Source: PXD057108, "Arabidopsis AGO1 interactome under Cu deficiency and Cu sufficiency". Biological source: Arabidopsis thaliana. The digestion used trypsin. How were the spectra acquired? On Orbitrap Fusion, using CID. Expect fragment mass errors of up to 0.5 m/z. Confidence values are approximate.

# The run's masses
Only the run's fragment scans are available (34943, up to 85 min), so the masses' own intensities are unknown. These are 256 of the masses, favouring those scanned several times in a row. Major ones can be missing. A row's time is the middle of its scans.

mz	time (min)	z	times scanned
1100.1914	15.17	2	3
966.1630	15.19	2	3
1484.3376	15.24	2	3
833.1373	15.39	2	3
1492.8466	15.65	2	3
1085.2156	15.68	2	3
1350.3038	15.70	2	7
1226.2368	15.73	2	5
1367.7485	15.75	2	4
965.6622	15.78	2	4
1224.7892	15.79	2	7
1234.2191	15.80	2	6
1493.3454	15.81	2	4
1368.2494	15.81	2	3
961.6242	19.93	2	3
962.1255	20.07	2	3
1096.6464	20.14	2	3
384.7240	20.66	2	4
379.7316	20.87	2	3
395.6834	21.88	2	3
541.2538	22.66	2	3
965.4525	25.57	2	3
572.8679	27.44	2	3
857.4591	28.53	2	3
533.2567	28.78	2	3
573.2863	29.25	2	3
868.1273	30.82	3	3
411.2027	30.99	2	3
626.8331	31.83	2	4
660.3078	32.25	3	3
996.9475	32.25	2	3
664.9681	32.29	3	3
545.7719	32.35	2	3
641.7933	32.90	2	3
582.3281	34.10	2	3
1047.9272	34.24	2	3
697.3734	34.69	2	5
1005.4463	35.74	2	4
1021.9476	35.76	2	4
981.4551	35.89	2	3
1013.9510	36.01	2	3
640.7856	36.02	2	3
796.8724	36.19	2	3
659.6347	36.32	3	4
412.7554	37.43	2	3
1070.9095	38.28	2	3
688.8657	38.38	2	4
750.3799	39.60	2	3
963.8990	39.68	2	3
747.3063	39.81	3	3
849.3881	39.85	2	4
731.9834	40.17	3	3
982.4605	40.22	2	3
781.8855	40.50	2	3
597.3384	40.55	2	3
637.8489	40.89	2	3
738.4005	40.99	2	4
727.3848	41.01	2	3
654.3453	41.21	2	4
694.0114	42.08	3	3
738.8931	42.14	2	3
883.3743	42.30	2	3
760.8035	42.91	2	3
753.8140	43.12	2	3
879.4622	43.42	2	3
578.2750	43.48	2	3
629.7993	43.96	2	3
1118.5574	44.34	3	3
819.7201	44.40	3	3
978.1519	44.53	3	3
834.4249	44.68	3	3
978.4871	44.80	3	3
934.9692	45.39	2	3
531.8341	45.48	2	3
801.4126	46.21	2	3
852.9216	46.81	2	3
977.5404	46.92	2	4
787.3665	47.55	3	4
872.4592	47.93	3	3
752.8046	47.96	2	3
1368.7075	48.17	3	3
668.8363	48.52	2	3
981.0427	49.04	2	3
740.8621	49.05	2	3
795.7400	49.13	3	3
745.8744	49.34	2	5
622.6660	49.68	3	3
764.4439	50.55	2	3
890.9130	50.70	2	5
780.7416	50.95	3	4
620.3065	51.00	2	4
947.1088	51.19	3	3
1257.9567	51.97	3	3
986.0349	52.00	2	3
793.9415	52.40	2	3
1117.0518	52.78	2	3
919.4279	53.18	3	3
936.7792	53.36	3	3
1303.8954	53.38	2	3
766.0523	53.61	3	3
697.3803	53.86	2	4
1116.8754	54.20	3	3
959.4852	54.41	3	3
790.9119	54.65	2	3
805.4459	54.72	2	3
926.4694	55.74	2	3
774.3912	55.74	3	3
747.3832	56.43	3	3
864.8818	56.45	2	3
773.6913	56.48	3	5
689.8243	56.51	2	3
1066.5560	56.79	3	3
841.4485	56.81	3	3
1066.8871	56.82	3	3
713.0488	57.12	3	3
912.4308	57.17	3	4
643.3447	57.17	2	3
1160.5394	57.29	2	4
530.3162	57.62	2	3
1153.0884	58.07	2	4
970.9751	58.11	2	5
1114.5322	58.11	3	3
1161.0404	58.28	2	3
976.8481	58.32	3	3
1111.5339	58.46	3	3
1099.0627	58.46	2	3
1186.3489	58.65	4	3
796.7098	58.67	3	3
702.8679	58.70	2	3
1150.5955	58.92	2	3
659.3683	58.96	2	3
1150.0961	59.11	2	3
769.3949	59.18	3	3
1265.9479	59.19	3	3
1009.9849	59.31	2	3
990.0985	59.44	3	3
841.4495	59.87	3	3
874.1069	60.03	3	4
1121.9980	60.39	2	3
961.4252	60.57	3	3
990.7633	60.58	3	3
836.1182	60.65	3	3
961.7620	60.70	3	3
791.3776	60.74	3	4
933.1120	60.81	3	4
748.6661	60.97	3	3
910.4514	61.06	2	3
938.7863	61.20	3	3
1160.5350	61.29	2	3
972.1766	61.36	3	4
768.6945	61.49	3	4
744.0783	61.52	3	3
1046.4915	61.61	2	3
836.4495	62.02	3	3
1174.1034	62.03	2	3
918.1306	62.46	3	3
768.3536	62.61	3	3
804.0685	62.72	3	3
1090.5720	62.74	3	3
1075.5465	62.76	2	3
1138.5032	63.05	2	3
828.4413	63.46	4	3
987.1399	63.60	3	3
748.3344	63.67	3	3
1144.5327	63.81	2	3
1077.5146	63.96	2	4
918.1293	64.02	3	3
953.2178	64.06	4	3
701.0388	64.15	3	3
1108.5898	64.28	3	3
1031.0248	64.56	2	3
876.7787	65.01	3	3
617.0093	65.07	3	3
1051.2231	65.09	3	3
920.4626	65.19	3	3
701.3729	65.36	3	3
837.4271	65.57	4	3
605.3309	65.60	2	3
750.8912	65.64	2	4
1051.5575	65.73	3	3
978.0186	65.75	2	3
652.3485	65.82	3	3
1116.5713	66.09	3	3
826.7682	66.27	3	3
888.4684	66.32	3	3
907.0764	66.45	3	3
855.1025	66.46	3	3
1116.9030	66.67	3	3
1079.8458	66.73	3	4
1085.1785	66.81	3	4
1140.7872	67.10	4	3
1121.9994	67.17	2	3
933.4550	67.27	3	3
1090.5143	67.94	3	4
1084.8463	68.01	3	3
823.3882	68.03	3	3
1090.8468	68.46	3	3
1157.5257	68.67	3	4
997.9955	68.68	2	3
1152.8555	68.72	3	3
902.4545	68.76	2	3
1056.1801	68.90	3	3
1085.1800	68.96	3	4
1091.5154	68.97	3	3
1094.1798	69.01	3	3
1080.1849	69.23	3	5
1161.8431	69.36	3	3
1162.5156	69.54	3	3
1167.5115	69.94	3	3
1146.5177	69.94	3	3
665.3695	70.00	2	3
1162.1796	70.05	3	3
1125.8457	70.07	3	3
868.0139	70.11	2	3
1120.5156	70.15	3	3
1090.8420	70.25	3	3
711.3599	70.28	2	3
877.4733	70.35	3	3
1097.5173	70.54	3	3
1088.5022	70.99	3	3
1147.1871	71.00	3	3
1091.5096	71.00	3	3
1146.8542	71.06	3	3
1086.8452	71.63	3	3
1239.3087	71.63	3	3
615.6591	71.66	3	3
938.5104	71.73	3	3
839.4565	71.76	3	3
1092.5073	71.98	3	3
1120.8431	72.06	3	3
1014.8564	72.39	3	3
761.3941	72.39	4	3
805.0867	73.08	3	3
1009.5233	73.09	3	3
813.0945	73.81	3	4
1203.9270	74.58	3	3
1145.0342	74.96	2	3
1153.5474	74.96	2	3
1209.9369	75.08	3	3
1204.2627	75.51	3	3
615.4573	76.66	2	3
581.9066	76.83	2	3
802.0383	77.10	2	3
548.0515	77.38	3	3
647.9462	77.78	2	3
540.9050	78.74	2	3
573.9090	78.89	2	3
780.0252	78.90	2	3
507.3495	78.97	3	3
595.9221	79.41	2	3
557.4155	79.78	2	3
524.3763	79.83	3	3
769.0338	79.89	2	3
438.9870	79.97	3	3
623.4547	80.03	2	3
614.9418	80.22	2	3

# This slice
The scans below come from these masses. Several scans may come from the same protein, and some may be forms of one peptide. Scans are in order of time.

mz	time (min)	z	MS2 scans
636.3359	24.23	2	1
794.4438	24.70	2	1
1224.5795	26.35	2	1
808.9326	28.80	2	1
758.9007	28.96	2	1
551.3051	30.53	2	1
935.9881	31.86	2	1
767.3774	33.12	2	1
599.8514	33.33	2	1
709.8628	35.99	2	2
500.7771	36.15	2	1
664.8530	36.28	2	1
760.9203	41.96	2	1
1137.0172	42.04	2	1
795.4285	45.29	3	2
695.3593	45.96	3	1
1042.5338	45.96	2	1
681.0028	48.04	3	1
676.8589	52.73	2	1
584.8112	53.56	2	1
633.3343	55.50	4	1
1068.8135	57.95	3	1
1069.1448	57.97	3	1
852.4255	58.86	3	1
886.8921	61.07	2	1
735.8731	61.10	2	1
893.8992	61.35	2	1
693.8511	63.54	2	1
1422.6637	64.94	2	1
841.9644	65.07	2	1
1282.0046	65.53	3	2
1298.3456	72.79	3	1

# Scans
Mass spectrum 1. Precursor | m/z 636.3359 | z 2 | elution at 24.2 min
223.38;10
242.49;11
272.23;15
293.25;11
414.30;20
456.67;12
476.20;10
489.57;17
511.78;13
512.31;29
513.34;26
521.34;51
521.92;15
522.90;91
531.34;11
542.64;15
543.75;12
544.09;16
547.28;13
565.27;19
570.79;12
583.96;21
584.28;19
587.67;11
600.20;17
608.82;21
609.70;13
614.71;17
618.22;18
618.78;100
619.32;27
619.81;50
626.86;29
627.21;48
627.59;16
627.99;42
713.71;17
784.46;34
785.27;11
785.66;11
Top hit: TEEKAEAVAAPR (prob. 0.99)
From: Calnexin homolog 2 (At5g07340, Q38798)
Ions assigned: y10++ = 521.34, prec-H2O++ = 627.21, y8+ = 784.46, y4+ = 414.30, y6+ = 584.28, y2+ = 272.23, y8+ iso1 = 785.27, a5+ = 531.34

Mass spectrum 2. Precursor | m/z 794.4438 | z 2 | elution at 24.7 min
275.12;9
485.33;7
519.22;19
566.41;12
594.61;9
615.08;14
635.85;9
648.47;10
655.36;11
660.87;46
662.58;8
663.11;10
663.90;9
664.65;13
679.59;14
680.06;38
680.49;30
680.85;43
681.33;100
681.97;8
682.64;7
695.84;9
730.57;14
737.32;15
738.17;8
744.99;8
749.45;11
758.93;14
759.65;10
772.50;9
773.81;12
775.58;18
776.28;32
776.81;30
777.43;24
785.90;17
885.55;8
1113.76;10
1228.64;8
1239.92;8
Top hit: IREKPTSTTVDVNK (prob. 0.45)
From: Transducin/WD40 repeat-like superfamily protein (TWD40-1, F4J0P2), if the peptide is right
Ions assigned: y7+ = 776.28, b11++ = 615.08, b12++ = 664.65, b10+ = 1113.76, b11+ = 1228.64

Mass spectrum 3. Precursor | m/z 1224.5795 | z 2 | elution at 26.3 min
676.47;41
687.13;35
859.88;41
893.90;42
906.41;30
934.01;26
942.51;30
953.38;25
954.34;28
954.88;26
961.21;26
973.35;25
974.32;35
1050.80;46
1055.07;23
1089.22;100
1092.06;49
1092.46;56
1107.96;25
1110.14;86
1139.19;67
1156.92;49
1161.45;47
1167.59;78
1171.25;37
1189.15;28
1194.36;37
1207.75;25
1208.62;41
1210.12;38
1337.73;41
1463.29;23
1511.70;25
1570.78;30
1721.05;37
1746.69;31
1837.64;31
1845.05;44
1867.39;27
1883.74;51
Top hit: ESSSSSHSQHGEDRVATPVPEPK (prob. 0.60)
From: DUF1421 domain-containing protein (AN1_LOCUS19610, A0A654FTJ8), if the peptide is right
Ions assigned: y17+ = 1883.74, y12+ = 1337.73, y11+ = 1208.62, y16+ = 1746.69, y17++ = 942.51, y21-H2O++ or y21-NH3++ = 1107.96, b14+ = 1511.70

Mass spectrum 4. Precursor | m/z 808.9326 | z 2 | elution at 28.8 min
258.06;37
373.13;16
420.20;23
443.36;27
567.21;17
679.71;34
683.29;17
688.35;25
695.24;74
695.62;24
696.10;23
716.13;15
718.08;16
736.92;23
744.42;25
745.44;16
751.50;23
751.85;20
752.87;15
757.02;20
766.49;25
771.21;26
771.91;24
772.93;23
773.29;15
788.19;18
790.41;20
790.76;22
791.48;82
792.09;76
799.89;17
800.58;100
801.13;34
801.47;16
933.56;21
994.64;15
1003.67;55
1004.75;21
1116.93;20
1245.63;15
Top hit: DKQELADTQKELAK (prob. 0.90)
From: DUF1421 domain-containing protein (AN1_LOCUS19610, A0A654FTJ8)
Ions assigned: y9+ = 1003.67, y13++ = 751.50, y9+ iso1 = 1004.75, prec-H2O++ = 799.89, y11+ = 1245.63

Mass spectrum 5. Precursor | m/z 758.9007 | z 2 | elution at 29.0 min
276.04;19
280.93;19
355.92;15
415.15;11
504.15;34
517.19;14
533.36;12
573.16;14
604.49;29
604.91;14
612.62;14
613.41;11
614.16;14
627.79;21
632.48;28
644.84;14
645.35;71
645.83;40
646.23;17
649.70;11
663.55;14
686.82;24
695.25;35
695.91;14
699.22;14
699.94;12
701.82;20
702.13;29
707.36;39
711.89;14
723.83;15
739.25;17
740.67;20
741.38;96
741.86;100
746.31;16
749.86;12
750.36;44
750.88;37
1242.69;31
Top hit: AANEEELKKLDEK (prob. 0.90)
From: 26S proteasome non-ATPase regulatory subunit 6 homolog (RPN7, Q93Y35)
Ions assigned: prec-NH3++ = 750.88, y4+ = 504.15, y5+ = 632.48, y2+ = 276.04, b7-H2O+ = 739.25, prec-H2O++ = 749.86

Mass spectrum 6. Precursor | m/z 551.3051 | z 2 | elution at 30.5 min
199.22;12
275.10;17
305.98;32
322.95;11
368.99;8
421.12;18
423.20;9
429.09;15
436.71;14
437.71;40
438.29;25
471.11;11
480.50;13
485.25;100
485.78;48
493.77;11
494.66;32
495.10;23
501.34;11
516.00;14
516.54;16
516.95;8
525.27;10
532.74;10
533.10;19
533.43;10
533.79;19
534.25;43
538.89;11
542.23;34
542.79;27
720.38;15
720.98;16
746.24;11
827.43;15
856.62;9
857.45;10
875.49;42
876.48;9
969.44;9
Top hit: ILEMNPEKK (prob. 0.99)
From: Fe-S cluster assembly factor HCF101, chloroplastic (HCF101, Q6STH5)
Ions assigned: y7+ = 875.49, prec-H2O++ = 542.23, y8++ = 494.66, y7++ = 438.29, y2+ = 275.10, b7+ = 827.43, a2+ = 199.22, y4+ = 501.34, y6+ = 746.24, y7-H2O+ = 857.45, y7+ iso1 = 876.48

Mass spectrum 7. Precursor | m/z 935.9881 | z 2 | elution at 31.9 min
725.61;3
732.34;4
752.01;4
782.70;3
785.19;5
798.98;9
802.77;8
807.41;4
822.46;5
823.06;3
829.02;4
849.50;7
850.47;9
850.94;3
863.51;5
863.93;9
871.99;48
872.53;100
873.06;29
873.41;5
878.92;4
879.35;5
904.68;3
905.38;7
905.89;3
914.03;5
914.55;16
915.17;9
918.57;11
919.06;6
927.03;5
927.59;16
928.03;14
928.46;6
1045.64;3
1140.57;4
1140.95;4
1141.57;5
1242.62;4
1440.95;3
Top hit: [Acetyl]-RTNPTTSNPEVSIREK (prob. 0.60)
From: ATP synthase subunit beta, chloroplastic (atpB, P19366), if the peptide is right
Ions assigned: b8+ = 914.55, y10-NH3+ = 1141.57, prec-H2O++ = 927.03, y11-NH3+ = 1242.62

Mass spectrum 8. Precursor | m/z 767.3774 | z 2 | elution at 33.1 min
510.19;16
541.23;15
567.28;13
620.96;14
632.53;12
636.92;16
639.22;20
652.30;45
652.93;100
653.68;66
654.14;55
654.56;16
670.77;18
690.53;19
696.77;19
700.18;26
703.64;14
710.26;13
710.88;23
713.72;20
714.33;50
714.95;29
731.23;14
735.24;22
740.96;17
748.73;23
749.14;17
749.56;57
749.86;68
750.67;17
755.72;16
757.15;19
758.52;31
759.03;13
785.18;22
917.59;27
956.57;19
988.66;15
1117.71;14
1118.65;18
Top hit: TEGEEATAEAEKLR (prob. 0.90)
From: Peroxisomal and mitochondrial division factor 2 (PMD2, Q9SHJ6)
Ions assigned: y12++ = 652.30, prec-H2O++ = 758.52, y8+ = 917.59, b7-H2O+ = 700.18, y9+ = 988.66, y10+ = 1117.71

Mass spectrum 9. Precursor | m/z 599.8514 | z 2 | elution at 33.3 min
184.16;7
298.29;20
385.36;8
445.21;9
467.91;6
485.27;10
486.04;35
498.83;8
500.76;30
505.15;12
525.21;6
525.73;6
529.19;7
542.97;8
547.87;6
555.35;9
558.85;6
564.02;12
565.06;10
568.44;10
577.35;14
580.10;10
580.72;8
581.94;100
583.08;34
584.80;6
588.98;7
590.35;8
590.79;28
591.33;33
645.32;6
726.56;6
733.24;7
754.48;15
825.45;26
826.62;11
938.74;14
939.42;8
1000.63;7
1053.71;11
Top hit: AARAEIAAALNK (prob. 0.99)
From: AT4g32260/F10M6_100 (PDE334, Q42139)
Ions assigned: prec-H2O++ = 591.33, b9+ = 825.45, b8+ = 754.48, b10+ = 938.74, b9+ iso1 = 826.62, y4+ = 445.21, y11-H2O++ = 555.35, a8+ = 726.56

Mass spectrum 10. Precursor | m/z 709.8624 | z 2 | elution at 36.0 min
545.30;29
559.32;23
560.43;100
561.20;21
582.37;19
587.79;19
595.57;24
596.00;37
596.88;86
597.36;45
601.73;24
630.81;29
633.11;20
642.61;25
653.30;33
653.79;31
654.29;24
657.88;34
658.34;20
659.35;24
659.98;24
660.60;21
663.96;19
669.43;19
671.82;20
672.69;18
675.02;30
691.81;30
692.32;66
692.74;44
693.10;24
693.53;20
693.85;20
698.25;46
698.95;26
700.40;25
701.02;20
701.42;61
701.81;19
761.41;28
Top hit: NLDDTVTDEKLR (prob. 0.99)
From: Polyadenylate-binding protein 4 (PAB4, O22173)
Ions assigned: y4+ = 545.30

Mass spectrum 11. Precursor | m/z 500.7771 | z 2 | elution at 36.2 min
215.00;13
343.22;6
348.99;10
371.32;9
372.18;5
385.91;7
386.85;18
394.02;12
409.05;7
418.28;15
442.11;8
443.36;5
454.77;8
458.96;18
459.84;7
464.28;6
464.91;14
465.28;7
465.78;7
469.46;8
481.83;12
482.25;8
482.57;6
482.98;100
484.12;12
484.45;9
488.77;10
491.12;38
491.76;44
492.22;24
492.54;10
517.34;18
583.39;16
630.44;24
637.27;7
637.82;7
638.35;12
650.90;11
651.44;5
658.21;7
Top hit: VDGVIVGADR (prob. 0.90)
From: Methylthioribose-1-phosphate isomerase (At2g05830, Q9ZUG4)
Ions assigned: prec-H2O++ = 491.76, y6+ = 630.44, y5+ = 517.34, b6+ = 583.39, y4+ = 418.28, y8++ = 394.02, b4+ = 371.32, b5+ = 484.45

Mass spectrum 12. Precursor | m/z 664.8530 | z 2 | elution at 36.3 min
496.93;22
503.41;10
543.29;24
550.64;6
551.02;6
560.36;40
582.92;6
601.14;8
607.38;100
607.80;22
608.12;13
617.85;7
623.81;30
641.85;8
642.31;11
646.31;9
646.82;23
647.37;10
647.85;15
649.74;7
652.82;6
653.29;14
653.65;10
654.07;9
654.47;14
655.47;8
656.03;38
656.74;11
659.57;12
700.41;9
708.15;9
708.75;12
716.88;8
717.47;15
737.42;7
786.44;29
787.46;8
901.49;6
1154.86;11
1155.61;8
Top hit: DGRVDGVIVGADR (prob. 0.90)
From: Methylthioribose-1-phosphate isomerase (At2g05830, Q9ZUG4)
Ions assigned: y12++ = 607.38, prec-H2O++ = 656.03, y8+ = 786.44, b5+ = 543.29, y8+ iso1 = 787.46, y9+ = 901.49

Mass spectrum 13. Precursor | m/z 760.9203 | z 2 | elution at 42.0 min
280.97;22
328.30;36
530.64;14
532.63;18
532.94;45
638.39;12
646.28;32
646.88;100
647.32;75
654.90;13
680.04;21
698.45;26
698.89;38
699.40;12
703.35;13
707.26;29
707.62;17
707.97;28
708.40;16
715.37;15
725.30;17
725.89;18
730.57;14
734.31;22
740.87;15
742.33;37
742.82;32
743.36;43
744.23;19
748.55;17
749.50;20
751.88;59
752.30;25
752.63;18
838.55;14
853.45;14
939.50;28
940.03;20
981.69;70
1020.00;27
Top hit: VIDLVKEYNAQTK (prob. 0.90)
From: Plastidial pyruvate kinase 2 (PKP2, Q9FLW9)
Ions assigned: y8+ = 981.69, prec-H2O++ = 751.88, b3+ = 328.30, y6-NH3+ = 707.26, y7+ = 853.45, y11++ = 654.90

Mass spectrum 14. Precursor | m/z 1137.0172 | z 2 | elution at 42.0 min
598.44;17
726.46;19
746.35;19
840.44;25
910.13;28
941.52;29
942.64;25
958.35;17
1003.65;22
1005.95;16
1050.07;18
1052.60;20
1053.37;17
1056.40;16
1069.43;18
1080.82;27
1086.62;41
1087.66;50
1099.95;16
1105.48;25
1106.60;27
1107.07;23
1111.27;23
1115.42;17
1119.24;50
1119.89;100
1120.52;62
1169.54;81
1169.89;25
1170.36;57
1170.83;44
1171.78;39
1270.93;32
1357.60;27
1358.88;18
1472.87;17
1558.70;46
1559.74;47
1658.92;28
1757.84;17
Top hit: ATTNEVVSNSTPMTNGGYMNGK (prob. 0.90)
From: Biotin carboxyl carrier protein of acetyl-CoA carboxylase 2, chloroplastic (BCCP2, Q9LLC1)
Ions assigned: y11+ = 1169.54, b11-NH3+ = 1087.66, y15+ iso1 = 1559.74, y15+ = 1558.70, b11-H2O+ = 1086.62, y12+ = 1270.93, y9+ = 941.52, y13+ = 1357.60, y8+ = 840.44, b10+ = 1003.65, y7+ = 726.46, b6-H2O+ = 598.44

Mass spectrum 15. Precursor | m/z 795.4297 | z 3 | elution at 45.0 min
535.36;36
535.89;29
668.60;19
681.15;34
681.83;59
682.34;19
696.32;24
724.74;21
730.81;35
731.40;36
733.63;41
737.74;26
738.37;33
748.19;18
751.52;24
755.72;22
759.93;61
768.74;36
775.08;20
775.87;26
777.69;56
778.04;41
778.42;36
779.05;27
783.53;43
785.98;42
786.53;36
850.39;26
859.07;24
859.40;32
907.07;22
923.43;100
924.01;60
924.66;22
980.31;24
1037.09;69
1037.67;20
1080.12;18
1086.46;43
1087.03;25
Top hit: VLVNIEQQSPDIAQ[Deamidated]GVHGHLTK (prob. 0.60); VLVNIEQQ[Deamidated]SPDIAQGVHGHLTK (prob. 0.05); VLVNIEQ[Deamidated]QSPDIAQGVHGHLTK (prob. 0.05)
The site of the modification is ambiguous.
From: S-adenosylmethionine synthase 4 (METK4, Q9LUT2) (or a close relative), if the peptide is right
Ions assigned (best match): y17++ = 923.43, y19++ = 1037.09, b14-H2O++ = 759.93, y20++ = 1086.46, b14++ = 768.74, y14++ = 730.81, y16++ = 859.40, y18++ = 980.31

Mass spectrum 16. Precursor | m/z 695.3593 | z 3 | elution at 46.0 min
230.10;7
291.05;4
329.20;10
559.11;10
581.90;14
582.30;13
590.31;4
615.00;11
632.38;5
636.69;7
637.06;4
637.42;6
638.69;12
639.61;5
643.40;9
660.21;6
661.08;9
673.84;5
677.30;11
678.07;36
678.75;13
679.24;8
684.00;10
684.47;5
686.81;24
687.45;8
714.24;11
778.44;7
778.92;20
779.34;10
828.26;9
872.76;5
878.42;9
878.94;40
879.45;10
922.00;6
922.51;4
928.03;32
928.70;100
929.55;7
Top hit: TQVTVEYYNDKGAMVPIR (prob. 0.90)
From: S-adenosylmethionine synthase 1 (SAM1, P23686)
Ions assigned: y15++ = 878.94, y16++ = 928.03, y12++ = 714.24, b3+ = 329.20, y14++ = 828.26, y13++ = 778.44, b2+ = 230.10, y11++ = 632.38

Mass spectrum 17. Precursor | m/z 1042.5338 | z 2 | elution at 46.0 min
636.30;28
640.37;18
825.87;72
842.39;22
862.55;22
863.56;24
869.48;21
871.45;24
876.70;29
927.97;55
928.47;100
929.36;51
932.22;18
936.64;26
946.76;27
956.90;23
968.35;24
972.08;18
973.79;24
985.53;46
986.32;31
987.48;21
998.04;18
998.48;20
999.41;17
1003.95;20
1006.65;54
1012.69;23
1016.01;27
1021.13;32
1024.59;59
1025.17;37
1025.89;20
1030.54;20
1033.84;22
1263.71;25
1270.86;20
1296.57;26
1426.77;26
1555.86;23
Top hit: TQVTVEYYNDKGAMVPIR (prob. 0.90)
From: S-adenosylmethionine synthase 1 (SAM1, P23686)
Ions assigned: y16++ = 928.47, y12+ = 1426.77, y11+ = 1263.71, y8+ = 871.45, y13+ = 1555.86, prec-H2O++ = 1033.84, b6-H2O+ = 640.37

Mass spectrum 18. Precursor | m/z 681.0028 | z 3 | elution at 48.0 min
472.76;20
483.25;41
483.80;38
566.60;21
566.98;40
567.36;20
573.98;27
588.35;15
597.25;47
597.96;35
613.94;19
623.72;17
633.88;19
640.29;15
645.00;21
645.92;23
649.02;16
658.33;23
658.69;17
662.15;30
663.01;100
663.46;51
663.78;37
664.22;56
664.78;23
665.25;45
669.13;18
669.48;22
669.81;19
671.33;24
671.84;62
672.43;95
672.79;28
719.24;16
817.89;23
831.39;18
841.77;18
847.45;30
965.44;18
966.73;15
Top hit: VLQTYNGAPMPSTEQTFR with an M+1 precursor (prob. 0.60)
From: Polyadenylate-binding protein RBP45A (RBP45A, Q9FPJ8), if the peptide is right
Ions assigned: b13-H2O++ = 671.84, y10++ = 597.25, y8++ = 483.25, b8+ = 847.45, b9++ = 472.76, y8+ = 965.44, b6+ = 719.24, b5-NH3+ or y10-H2O++ = 588.35

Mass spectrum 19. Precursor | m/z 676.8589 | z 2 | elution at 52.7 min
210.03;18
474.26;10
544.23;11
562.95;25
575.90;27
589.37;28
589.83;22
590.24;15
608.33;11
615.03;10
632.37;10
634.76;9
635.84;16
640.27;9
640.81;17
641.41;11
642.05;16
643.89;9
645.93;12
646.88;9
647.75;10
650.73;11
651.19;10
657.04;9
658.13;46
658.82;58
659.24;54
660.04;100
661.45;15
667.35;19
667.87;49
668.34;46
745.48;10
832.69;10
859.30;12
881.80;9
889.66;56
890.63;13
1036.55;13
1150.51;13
Top hit: TTNFGSSALDLVK (prob. 0.99)
From: Pre-mRNA-processing protein 40C (PRP40C, Q9LT25)
Ions assigned: y9+ = 889.66, prec-H2O++ = 667.87, y6+ = 658.13, y11++ = 575.90, y9+ iso1 = 890.63, y11+ = 1150.51, y10+ = 1036.55, y6-NH3+ = 641.41, b6+ = 608.33, y7+ = 745.48, y4+ = 474.26, y8+ = 832.69

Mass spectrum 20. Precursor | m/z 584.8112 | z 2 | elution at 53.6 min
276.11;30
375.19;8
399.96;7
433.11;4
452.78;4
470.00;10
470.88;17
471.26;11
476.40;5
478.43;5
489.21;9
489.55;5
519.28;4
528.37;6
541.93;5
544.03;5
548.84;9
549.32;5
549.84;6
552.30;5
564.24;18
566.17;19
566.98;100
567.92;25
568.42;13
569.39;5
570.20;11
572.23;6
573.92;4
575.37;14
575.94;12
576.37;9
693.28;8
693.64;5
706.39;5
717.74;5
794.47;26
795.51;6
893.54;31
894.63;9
Top hit: FQVTGFSIGGR (prob. 0.90)
From: hypothetical protein (AT9943_LOCUS14298, A0A7G2EWY5)
Ions assigned: y9+ = 893.54, b2+ = 276.11, y8+ = 794.47, prec-H2O++ = 575.94, y5-H2O+ = 471.26, y5+ = 489.21, y9+ iso1 = 894.63, y7+ = 693.28, b3+ = 375.19, y8+ iso1 = 795.51, b4+ = 476.40

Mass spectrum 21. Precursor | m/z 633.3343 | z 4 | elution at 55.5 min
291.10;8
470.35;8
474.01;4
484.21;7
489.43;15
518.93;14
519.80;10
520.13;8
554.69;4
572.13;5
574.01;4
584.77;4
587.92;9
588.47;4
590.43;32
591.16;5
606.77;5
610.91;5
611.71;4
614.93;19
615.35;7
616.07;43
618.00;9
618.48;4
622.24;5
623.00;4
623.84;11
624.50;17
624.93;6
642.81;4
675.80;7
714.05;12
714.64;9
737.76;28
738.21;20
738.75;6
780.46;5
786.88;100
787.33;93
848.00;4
Top hit: not identified

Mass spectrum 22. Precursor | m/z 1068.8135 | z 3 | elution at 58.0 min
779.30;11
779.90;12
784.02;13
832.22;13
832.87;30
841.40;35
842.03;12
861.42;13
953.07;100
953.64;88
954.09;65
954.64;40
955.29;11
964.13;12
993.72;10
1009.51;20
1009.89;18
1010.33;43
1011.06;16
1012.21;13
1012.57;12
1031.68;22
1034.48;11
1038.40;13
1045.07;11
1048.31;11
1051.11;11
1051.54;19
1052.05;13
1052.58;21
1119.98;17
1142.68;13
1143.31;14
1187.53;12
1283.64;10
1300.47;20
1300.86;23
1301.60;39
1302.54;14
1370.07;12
Top hit: MSYSPQTGDGYLPSGPPPPSGYANAMYEGGR (prob. 0.60)
From: DUF1421 domain-containing protein (AN1_LOCUS19610, A0A654FTJ8), if the peptide is right
Ions assigned: y19++ = 953.07, y16++ = 832.87, b12+ = 1300.47, y20++ = 1009.89, y22++ = 1119.98, y15++ = 784.02, b11+ = 1187.53

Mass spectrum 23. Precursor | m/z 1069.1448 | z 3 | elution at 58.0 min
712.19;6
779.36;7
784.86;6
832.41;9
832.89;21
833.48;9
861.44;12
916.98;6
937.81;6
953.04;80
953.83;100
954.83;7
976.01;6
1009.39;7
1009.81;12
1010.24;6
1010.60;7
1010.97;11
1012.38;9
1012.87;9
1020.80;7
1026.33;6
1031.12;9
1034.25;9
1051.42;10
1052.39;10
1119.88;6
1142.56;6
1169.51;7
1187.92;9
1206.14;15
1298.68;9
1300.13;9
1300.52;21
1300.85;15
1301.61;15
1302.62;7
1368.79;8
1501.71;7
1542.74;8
Top hit: MSYSPQTGDGYLPSGPPPPSGYANAMYEGGR with an M+1 precursor (prob. 0.40); MSYSPQTGDGYLPSGPPPPSGYAN[Deamidated]AMYEGGR (prob. 0.15)
The extra dalton could be deamidation or an isotope peak.
From: DUF1421 domain-containing protein (AN1_LOCUS19610, A0A654FTJ8), if the peptide is right
Ions assigned (best match): y19++ = 953.04, b12+ = 1300.52, y20++ = 1009.81, y16++ = 832.41, y27++ = 1368.79, b11-H2O+ = 1169.51, y22++ = 1119.88, b18++ = 916.98

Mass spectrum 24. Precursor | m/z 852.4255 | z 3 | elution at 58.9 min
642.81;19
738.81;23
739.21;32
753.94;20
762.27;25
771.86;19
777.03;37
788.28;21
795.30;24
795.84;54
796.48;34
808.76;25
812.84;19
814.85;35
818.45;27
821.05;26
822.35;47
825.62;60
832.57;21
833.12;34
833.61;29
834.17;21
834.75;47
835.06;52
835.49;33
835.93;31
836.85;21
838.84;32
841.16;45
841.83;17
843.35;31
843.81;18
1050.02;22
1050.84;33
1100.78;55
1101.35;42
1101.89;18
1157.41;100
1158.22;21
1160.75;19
Top hit: NKLTGQSEGYGFIEFVSHSVAER (prob. 0.90)
From: Polyadenylate-binding protein RBP45A (RBP45A, Q9FPJ8)
Ions assigned: y21++ = 1157.41, y20++ = 1100.78, y13++ = 739.21, y14++ = 821.05, y19++ = 1050.02, b14-H2O++ = 753.94, y21+++ = 771.86, y10+ = 1160.75

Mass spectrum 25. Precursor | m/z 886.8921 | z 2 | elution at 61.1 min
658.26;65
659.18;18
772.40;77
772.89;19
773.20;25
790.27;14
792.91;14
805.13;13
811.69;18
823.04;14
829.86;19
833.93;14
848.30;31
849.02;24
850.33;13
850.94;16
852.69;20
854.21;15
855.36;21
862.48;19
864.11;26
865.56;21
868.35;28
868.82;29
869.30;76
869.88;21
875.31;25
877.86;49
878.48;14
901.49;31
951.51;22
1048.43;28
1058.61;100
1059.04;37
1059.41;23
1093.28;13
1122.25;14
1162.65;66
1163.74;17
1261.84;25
Top hit: C[Carbamidomethyl]FGFVNFENPEDAAR (prob. 0.90)
From: Polyadenylate-binding protein 4 (PAB4, O22173)
Ions assigned: y7+ = 772.40, y10+ = 1162.65, y6+ = 658.26, prec-H2O++ = 877.86, y8+ = 901.49, y9+ = 1048.43, y11+ = 1261.84, b7-NH3+ = 855.36, y6+ iso1 = 659.18, y10+ iso1 = 1163.74

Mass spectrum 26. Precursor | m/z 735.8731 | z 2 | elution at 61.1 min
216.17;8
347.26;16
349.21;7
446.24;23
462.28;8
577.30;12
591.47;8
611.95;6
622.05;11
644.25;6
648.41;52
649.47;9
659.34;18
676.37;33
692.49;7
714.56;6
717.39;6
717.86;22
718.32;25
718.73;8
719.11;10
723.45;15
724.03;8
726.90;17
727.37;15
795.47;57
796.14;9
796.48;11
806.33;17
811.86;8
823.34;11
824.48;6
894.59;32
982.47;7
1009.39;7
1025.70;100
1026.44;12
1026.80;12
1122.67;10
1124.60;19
Top hit: TNMVMVFGEITTK (prob. 0.99)
From: S-adenosylmethionine synthase 4 (METK4, Q9LUT2) (or a close relative)
Ions assigned: y9+ = 1025.70, y7+ = 795.47, y6+ = 648.41, b6+ = 676.37, y8+ = 894.59, b4+ = 446.24, y10+ = 1124.60, b6-NH3+ = 659.34, prec-H2O++ = 726.90, b7-NH3+ = 806.33, b3+ = 347.26, b5+ = 577.30, b7+ = 823.34, b10+ = 1122.67, y6+ iso1 = 649.47, y4+ = 462.28, y5+ = 591.47, b2+ = 216.17, y3+ = 349.21, b9+ = 1009.39, b7+ iso1 = 824.48

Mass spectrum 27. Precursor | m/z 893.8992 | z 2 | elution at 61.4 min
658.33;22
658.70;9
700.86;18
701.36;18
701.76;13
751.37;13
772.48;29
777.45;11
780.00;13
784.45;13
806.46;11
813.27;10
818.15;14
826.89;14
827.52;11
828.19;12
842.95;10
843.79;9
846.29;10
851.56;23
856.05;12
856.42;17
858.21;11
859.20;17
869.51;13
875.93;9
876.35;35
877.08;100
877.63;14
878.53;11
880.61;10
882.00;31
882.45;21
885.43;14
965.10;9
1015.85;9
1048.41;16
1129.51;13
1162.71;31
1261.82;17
Top hit: C[Propionamide]FGFVNFENPEDAAR (prob. 0.40)
From: Polyadenylate-binding protein 4 (PAB4, O22173), if the peptide is right
Ions assigned: y10+ = 1162.71, y7+ = 772.48, y6+ = 658.33, y11+ = 1261.82, y9+ = 1048.41, b7-NH3+ = 869.51, b9+ = 1129.51

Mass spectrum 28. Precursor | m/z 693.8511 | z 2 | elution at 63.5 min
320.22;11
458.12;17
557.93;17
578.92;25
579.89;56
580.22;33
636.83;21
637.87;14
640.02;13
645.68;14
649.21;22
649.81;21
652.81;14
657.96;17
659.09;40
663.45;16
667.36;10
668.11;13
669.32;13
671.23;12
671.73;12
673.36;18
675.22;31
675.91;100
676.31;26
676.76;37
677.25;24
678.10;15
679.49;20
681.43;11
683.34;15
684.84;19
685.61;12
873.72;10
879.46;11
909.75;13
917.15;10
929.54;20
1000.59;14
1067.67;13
Top hit: SDALAGPAPVSTPFG (prob. 0.90)
From: Transducin/WD40 repeat-like superfamily protein (TWD40-1, F4J0P2)
Ions assigned: y10+ = 929.54, prec-H2O++ = 684.84, b5+ = 458.12, b8+ = 683.34, y11+ = 1000.59, b12+ = 1067.67, y3+ = 320.22, b10+ = 879.46

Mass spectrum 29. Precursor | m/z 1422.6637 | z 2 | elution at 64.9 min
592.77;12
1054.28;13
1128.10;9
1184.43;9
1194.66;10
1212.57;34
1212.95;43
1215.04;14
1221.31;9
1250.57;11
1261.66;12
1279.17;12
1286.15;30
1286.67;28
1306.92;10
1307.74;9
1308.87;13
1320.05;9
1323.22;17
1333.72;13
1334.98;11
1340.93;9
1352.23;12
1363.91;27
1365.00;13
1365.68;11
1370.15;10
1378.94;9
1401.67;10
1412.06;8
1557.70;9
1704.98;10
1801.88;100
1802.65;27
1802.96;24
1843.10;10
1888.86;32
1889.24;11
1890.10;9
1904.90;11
Top hit: SSVFPTSSYSPPEDSLSQDITDTVER (prob. 0.90)
From: DUF1421 domain-containing protein (AN1_LOCUS19610, A0A654FTJ8)
Ions assigned: y16+ = 1801.88, y22++ = 1212.95, y17+ = 1888.86, y23++ = 1286.15, y12+ = 1363.91, y12+ iso1 = 1365.00, y15+ = 1704.98

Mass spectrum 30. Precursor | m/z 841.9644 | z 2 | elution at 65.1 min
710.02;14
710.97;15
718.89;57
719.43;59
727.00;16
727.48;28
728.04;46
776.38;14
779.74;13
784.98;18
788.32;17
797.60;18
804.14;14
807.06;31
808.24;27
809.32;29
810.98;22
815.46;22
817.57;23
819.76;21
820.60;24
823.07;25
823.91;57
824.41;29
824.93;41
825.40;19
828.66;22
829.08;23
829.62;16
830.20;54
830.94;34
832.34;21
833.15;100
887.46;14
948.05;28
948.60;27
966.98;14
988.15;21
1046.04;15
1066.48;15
Top hit: no reliable match

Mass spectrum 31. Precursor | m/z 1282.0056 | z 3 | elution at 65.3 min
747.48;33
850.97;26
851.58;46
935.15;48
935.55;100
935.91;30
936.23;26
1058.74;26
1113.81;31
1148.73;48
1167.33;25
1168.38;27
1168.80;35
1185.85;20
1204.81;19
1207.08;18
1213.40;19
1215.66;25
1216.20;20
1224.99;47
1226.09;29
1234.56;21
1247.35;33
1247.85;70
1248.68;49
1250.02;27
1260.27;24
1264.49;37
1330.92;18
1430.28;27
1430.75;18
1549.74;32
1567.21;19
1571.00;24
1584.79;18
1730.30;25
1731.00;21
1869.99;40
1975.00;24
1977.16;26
Top hit: KGSITSIQAVYVPADDLTDPAPATTFAHLDATTVLSR with an M+1 precursor (prob. 0.30)
From: ATP synthase subunit beta, chloroplastic (atpB, P19366), if the peptide is right
Ions assigned: b12+ = 1247.85, b12+ iso1 = 1248.68, y18++ = 935.15, b11+ = 1148.73, y7+ = 747.48, y24++ = 1250.02, y16++ = 850.97, b19+ = 1975.00, a17+ = 1731.00, b24++ = 1207.08, b26++ or y12+ = 1330.92, b31++ = 1584.79

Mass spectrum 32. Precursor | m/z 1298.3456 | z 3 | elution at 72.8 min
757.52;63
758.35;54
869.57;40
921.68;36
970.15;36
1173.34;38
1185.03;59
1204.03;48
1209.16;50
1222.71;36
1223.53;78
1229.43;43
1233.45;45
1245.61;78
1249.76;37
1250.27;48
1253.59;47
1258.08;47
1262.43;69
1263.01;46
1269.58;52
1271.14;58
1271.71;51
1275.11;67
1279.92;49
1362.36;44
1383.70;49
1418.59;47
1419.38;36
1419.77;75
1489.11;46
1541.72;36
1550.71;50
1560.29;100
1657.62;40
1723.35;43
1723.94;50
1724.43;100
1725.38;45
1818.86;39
Top hit: QFGIPHLFDLPIRPTLSASGDSGTPEVVSDPLSDVAR with an M+2 precursor (prob. 0.60)
From: Fe-S cluster assembly factor HCF101, chloroplastic (HCF101, Q6STH5), if the peptide is right
Ions assigned: y7+ = 757.52, y13+ = 1383.70, b23++ = 1204.03, y28++ = 1418.59, y27++ = 1362.36, y33++ = 1723.35, y15+ = 1541.72

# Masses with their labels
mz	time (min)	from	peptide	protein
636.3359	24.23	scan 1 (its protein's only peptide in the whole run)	TEEKAEAVAAPR	At5g07340 (rests on one peptide)
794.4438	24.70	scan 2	IREKPTSTTVDVNK (only a guess)	TWD40-1, if the peptide is right
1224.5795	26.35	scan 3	ESSSSSHSQHGEDRVATPVPEPK (uncertain)	DUF1421 domain-containing protein (A0A654FTJ8), if the peptide is right
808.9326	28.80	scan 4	DKQELADTQKELAK	DUF1421 domain-containing protein (A0A654FTJ8)
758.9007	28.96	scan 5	AANEEELKKLDEK	RPN7
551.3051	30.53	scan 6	ILEMNPEKK	HCF101
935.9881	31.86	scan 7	[Acetyl]-RTNPTTSNPEVSIREK (uncertain)	atpB, if the peptide is right
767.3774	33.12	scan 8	TEGEEATAEAEKLR	PMD2
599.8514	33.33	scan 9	AARAEIAAALNK	PDE334
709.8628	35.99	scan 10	NLDDTVTDEKLR	PAB4
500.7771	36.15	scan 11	VDGVIVGADR	At2g05830
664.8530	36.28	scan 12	DGRVDGVIVGADR	At2g05830
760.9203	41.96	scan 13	VIDLVKEYNAQTK	PKP2
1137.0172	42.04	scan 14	ATTNEVVSNSTPMTNGGYMNGK	BCCP2
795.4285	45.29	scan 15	VLVNIEQQSPDIAQ[Deamidated]GVHGHLTK (uncertain)	METK4 (or a close relative), if the peptide is right
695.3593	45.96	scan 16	TQVTVEYYNDKGAMVPIR	SAM1
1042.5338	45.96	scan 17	TQVTVEYYNDKGAMVPIR	SAM1
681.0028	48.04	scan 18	VLQTYNGAPMPSTEQTFR with an M+1 precursor (uncertain)	RBP45A, if the peptide is right
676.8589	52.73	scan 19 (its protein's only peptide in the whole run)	TTNFGSSALDLVK	PRP40C (rests on one peptide)
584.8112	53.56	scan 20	FQVTGFSIGGR	hypothetical protein (A0A7G2EWY5)
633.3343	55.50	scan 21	unassigned	-
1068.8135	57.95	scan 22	MSYSPQTGDGYLPSGPPPPSGYANAMYEGGR (uncertain)	DUF1421 domain-containing protein (A0A654FTJ8), if the peptide is right
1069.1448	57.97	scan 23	MSYSPQTGDGYLPSGPPPPSGYANAMYEGGR with an M+1 precursor (only a guess)	DUF1421 domain-containing protein (A0A654FTJ8), if the peptide is right
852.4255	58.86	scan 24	NKLTGQSEGYGFIEFVSHSVAER	RBP45A
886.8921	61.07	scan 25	C[Carbamidomethyl]FGFVNFENPEDAAR	PAB4
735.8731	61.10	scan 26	TNMVMVFGEITTK	METK4 (or a close relative)
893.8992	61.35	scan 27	C[Propionamide]FGFVNFENPEDAAR (only a guess)	PAB4, if the peptide is right
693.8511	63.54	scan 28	SDALAGPAPVSTPFG	TWD40-1
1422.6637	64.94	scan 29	SSVFPTSSYSPPEDSLSQDITDTVER	DUF1421 domain-containing protein (A0A654FTJ8)
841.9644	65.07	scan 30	unassigned	-
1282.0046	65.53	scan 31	KGSITSIQAVYVPADDLTDPAPATTFAHLDATTVLSR with an M+1 precursor (only a guess)	atpB, if the peptide is right
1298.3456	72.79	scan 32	QFGIPHLFDLPIRPTLSASGDSGTPEVVSDPLSDVAR with an M+2 precursor (uncertain)	HCF101, if the peptide is right

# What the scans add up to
- Scans 4 and 29: 2 peptides of DUF1421 domain-containing protein (AN1_LOCUS19610, A0A654FTJ8). These scans cover residues 62-87 and 158-171 of its 495 residues. Scans 3, 22 and 23 may belong here too.
- Scans 10 and 25: 2 peptides of Polyadenylate-binding protein 4 (PAB4, O22173). These scans cover residues 266-280 and 334-345 of its 662 residues. Scan 27 may belong here too.
- Scans 11 and 12: 2 peptides of Methylthioribose-1-phosphate isomerase (At2g05830, Q9ZUG4). These scans cover residues 242-254 of its 374 residues.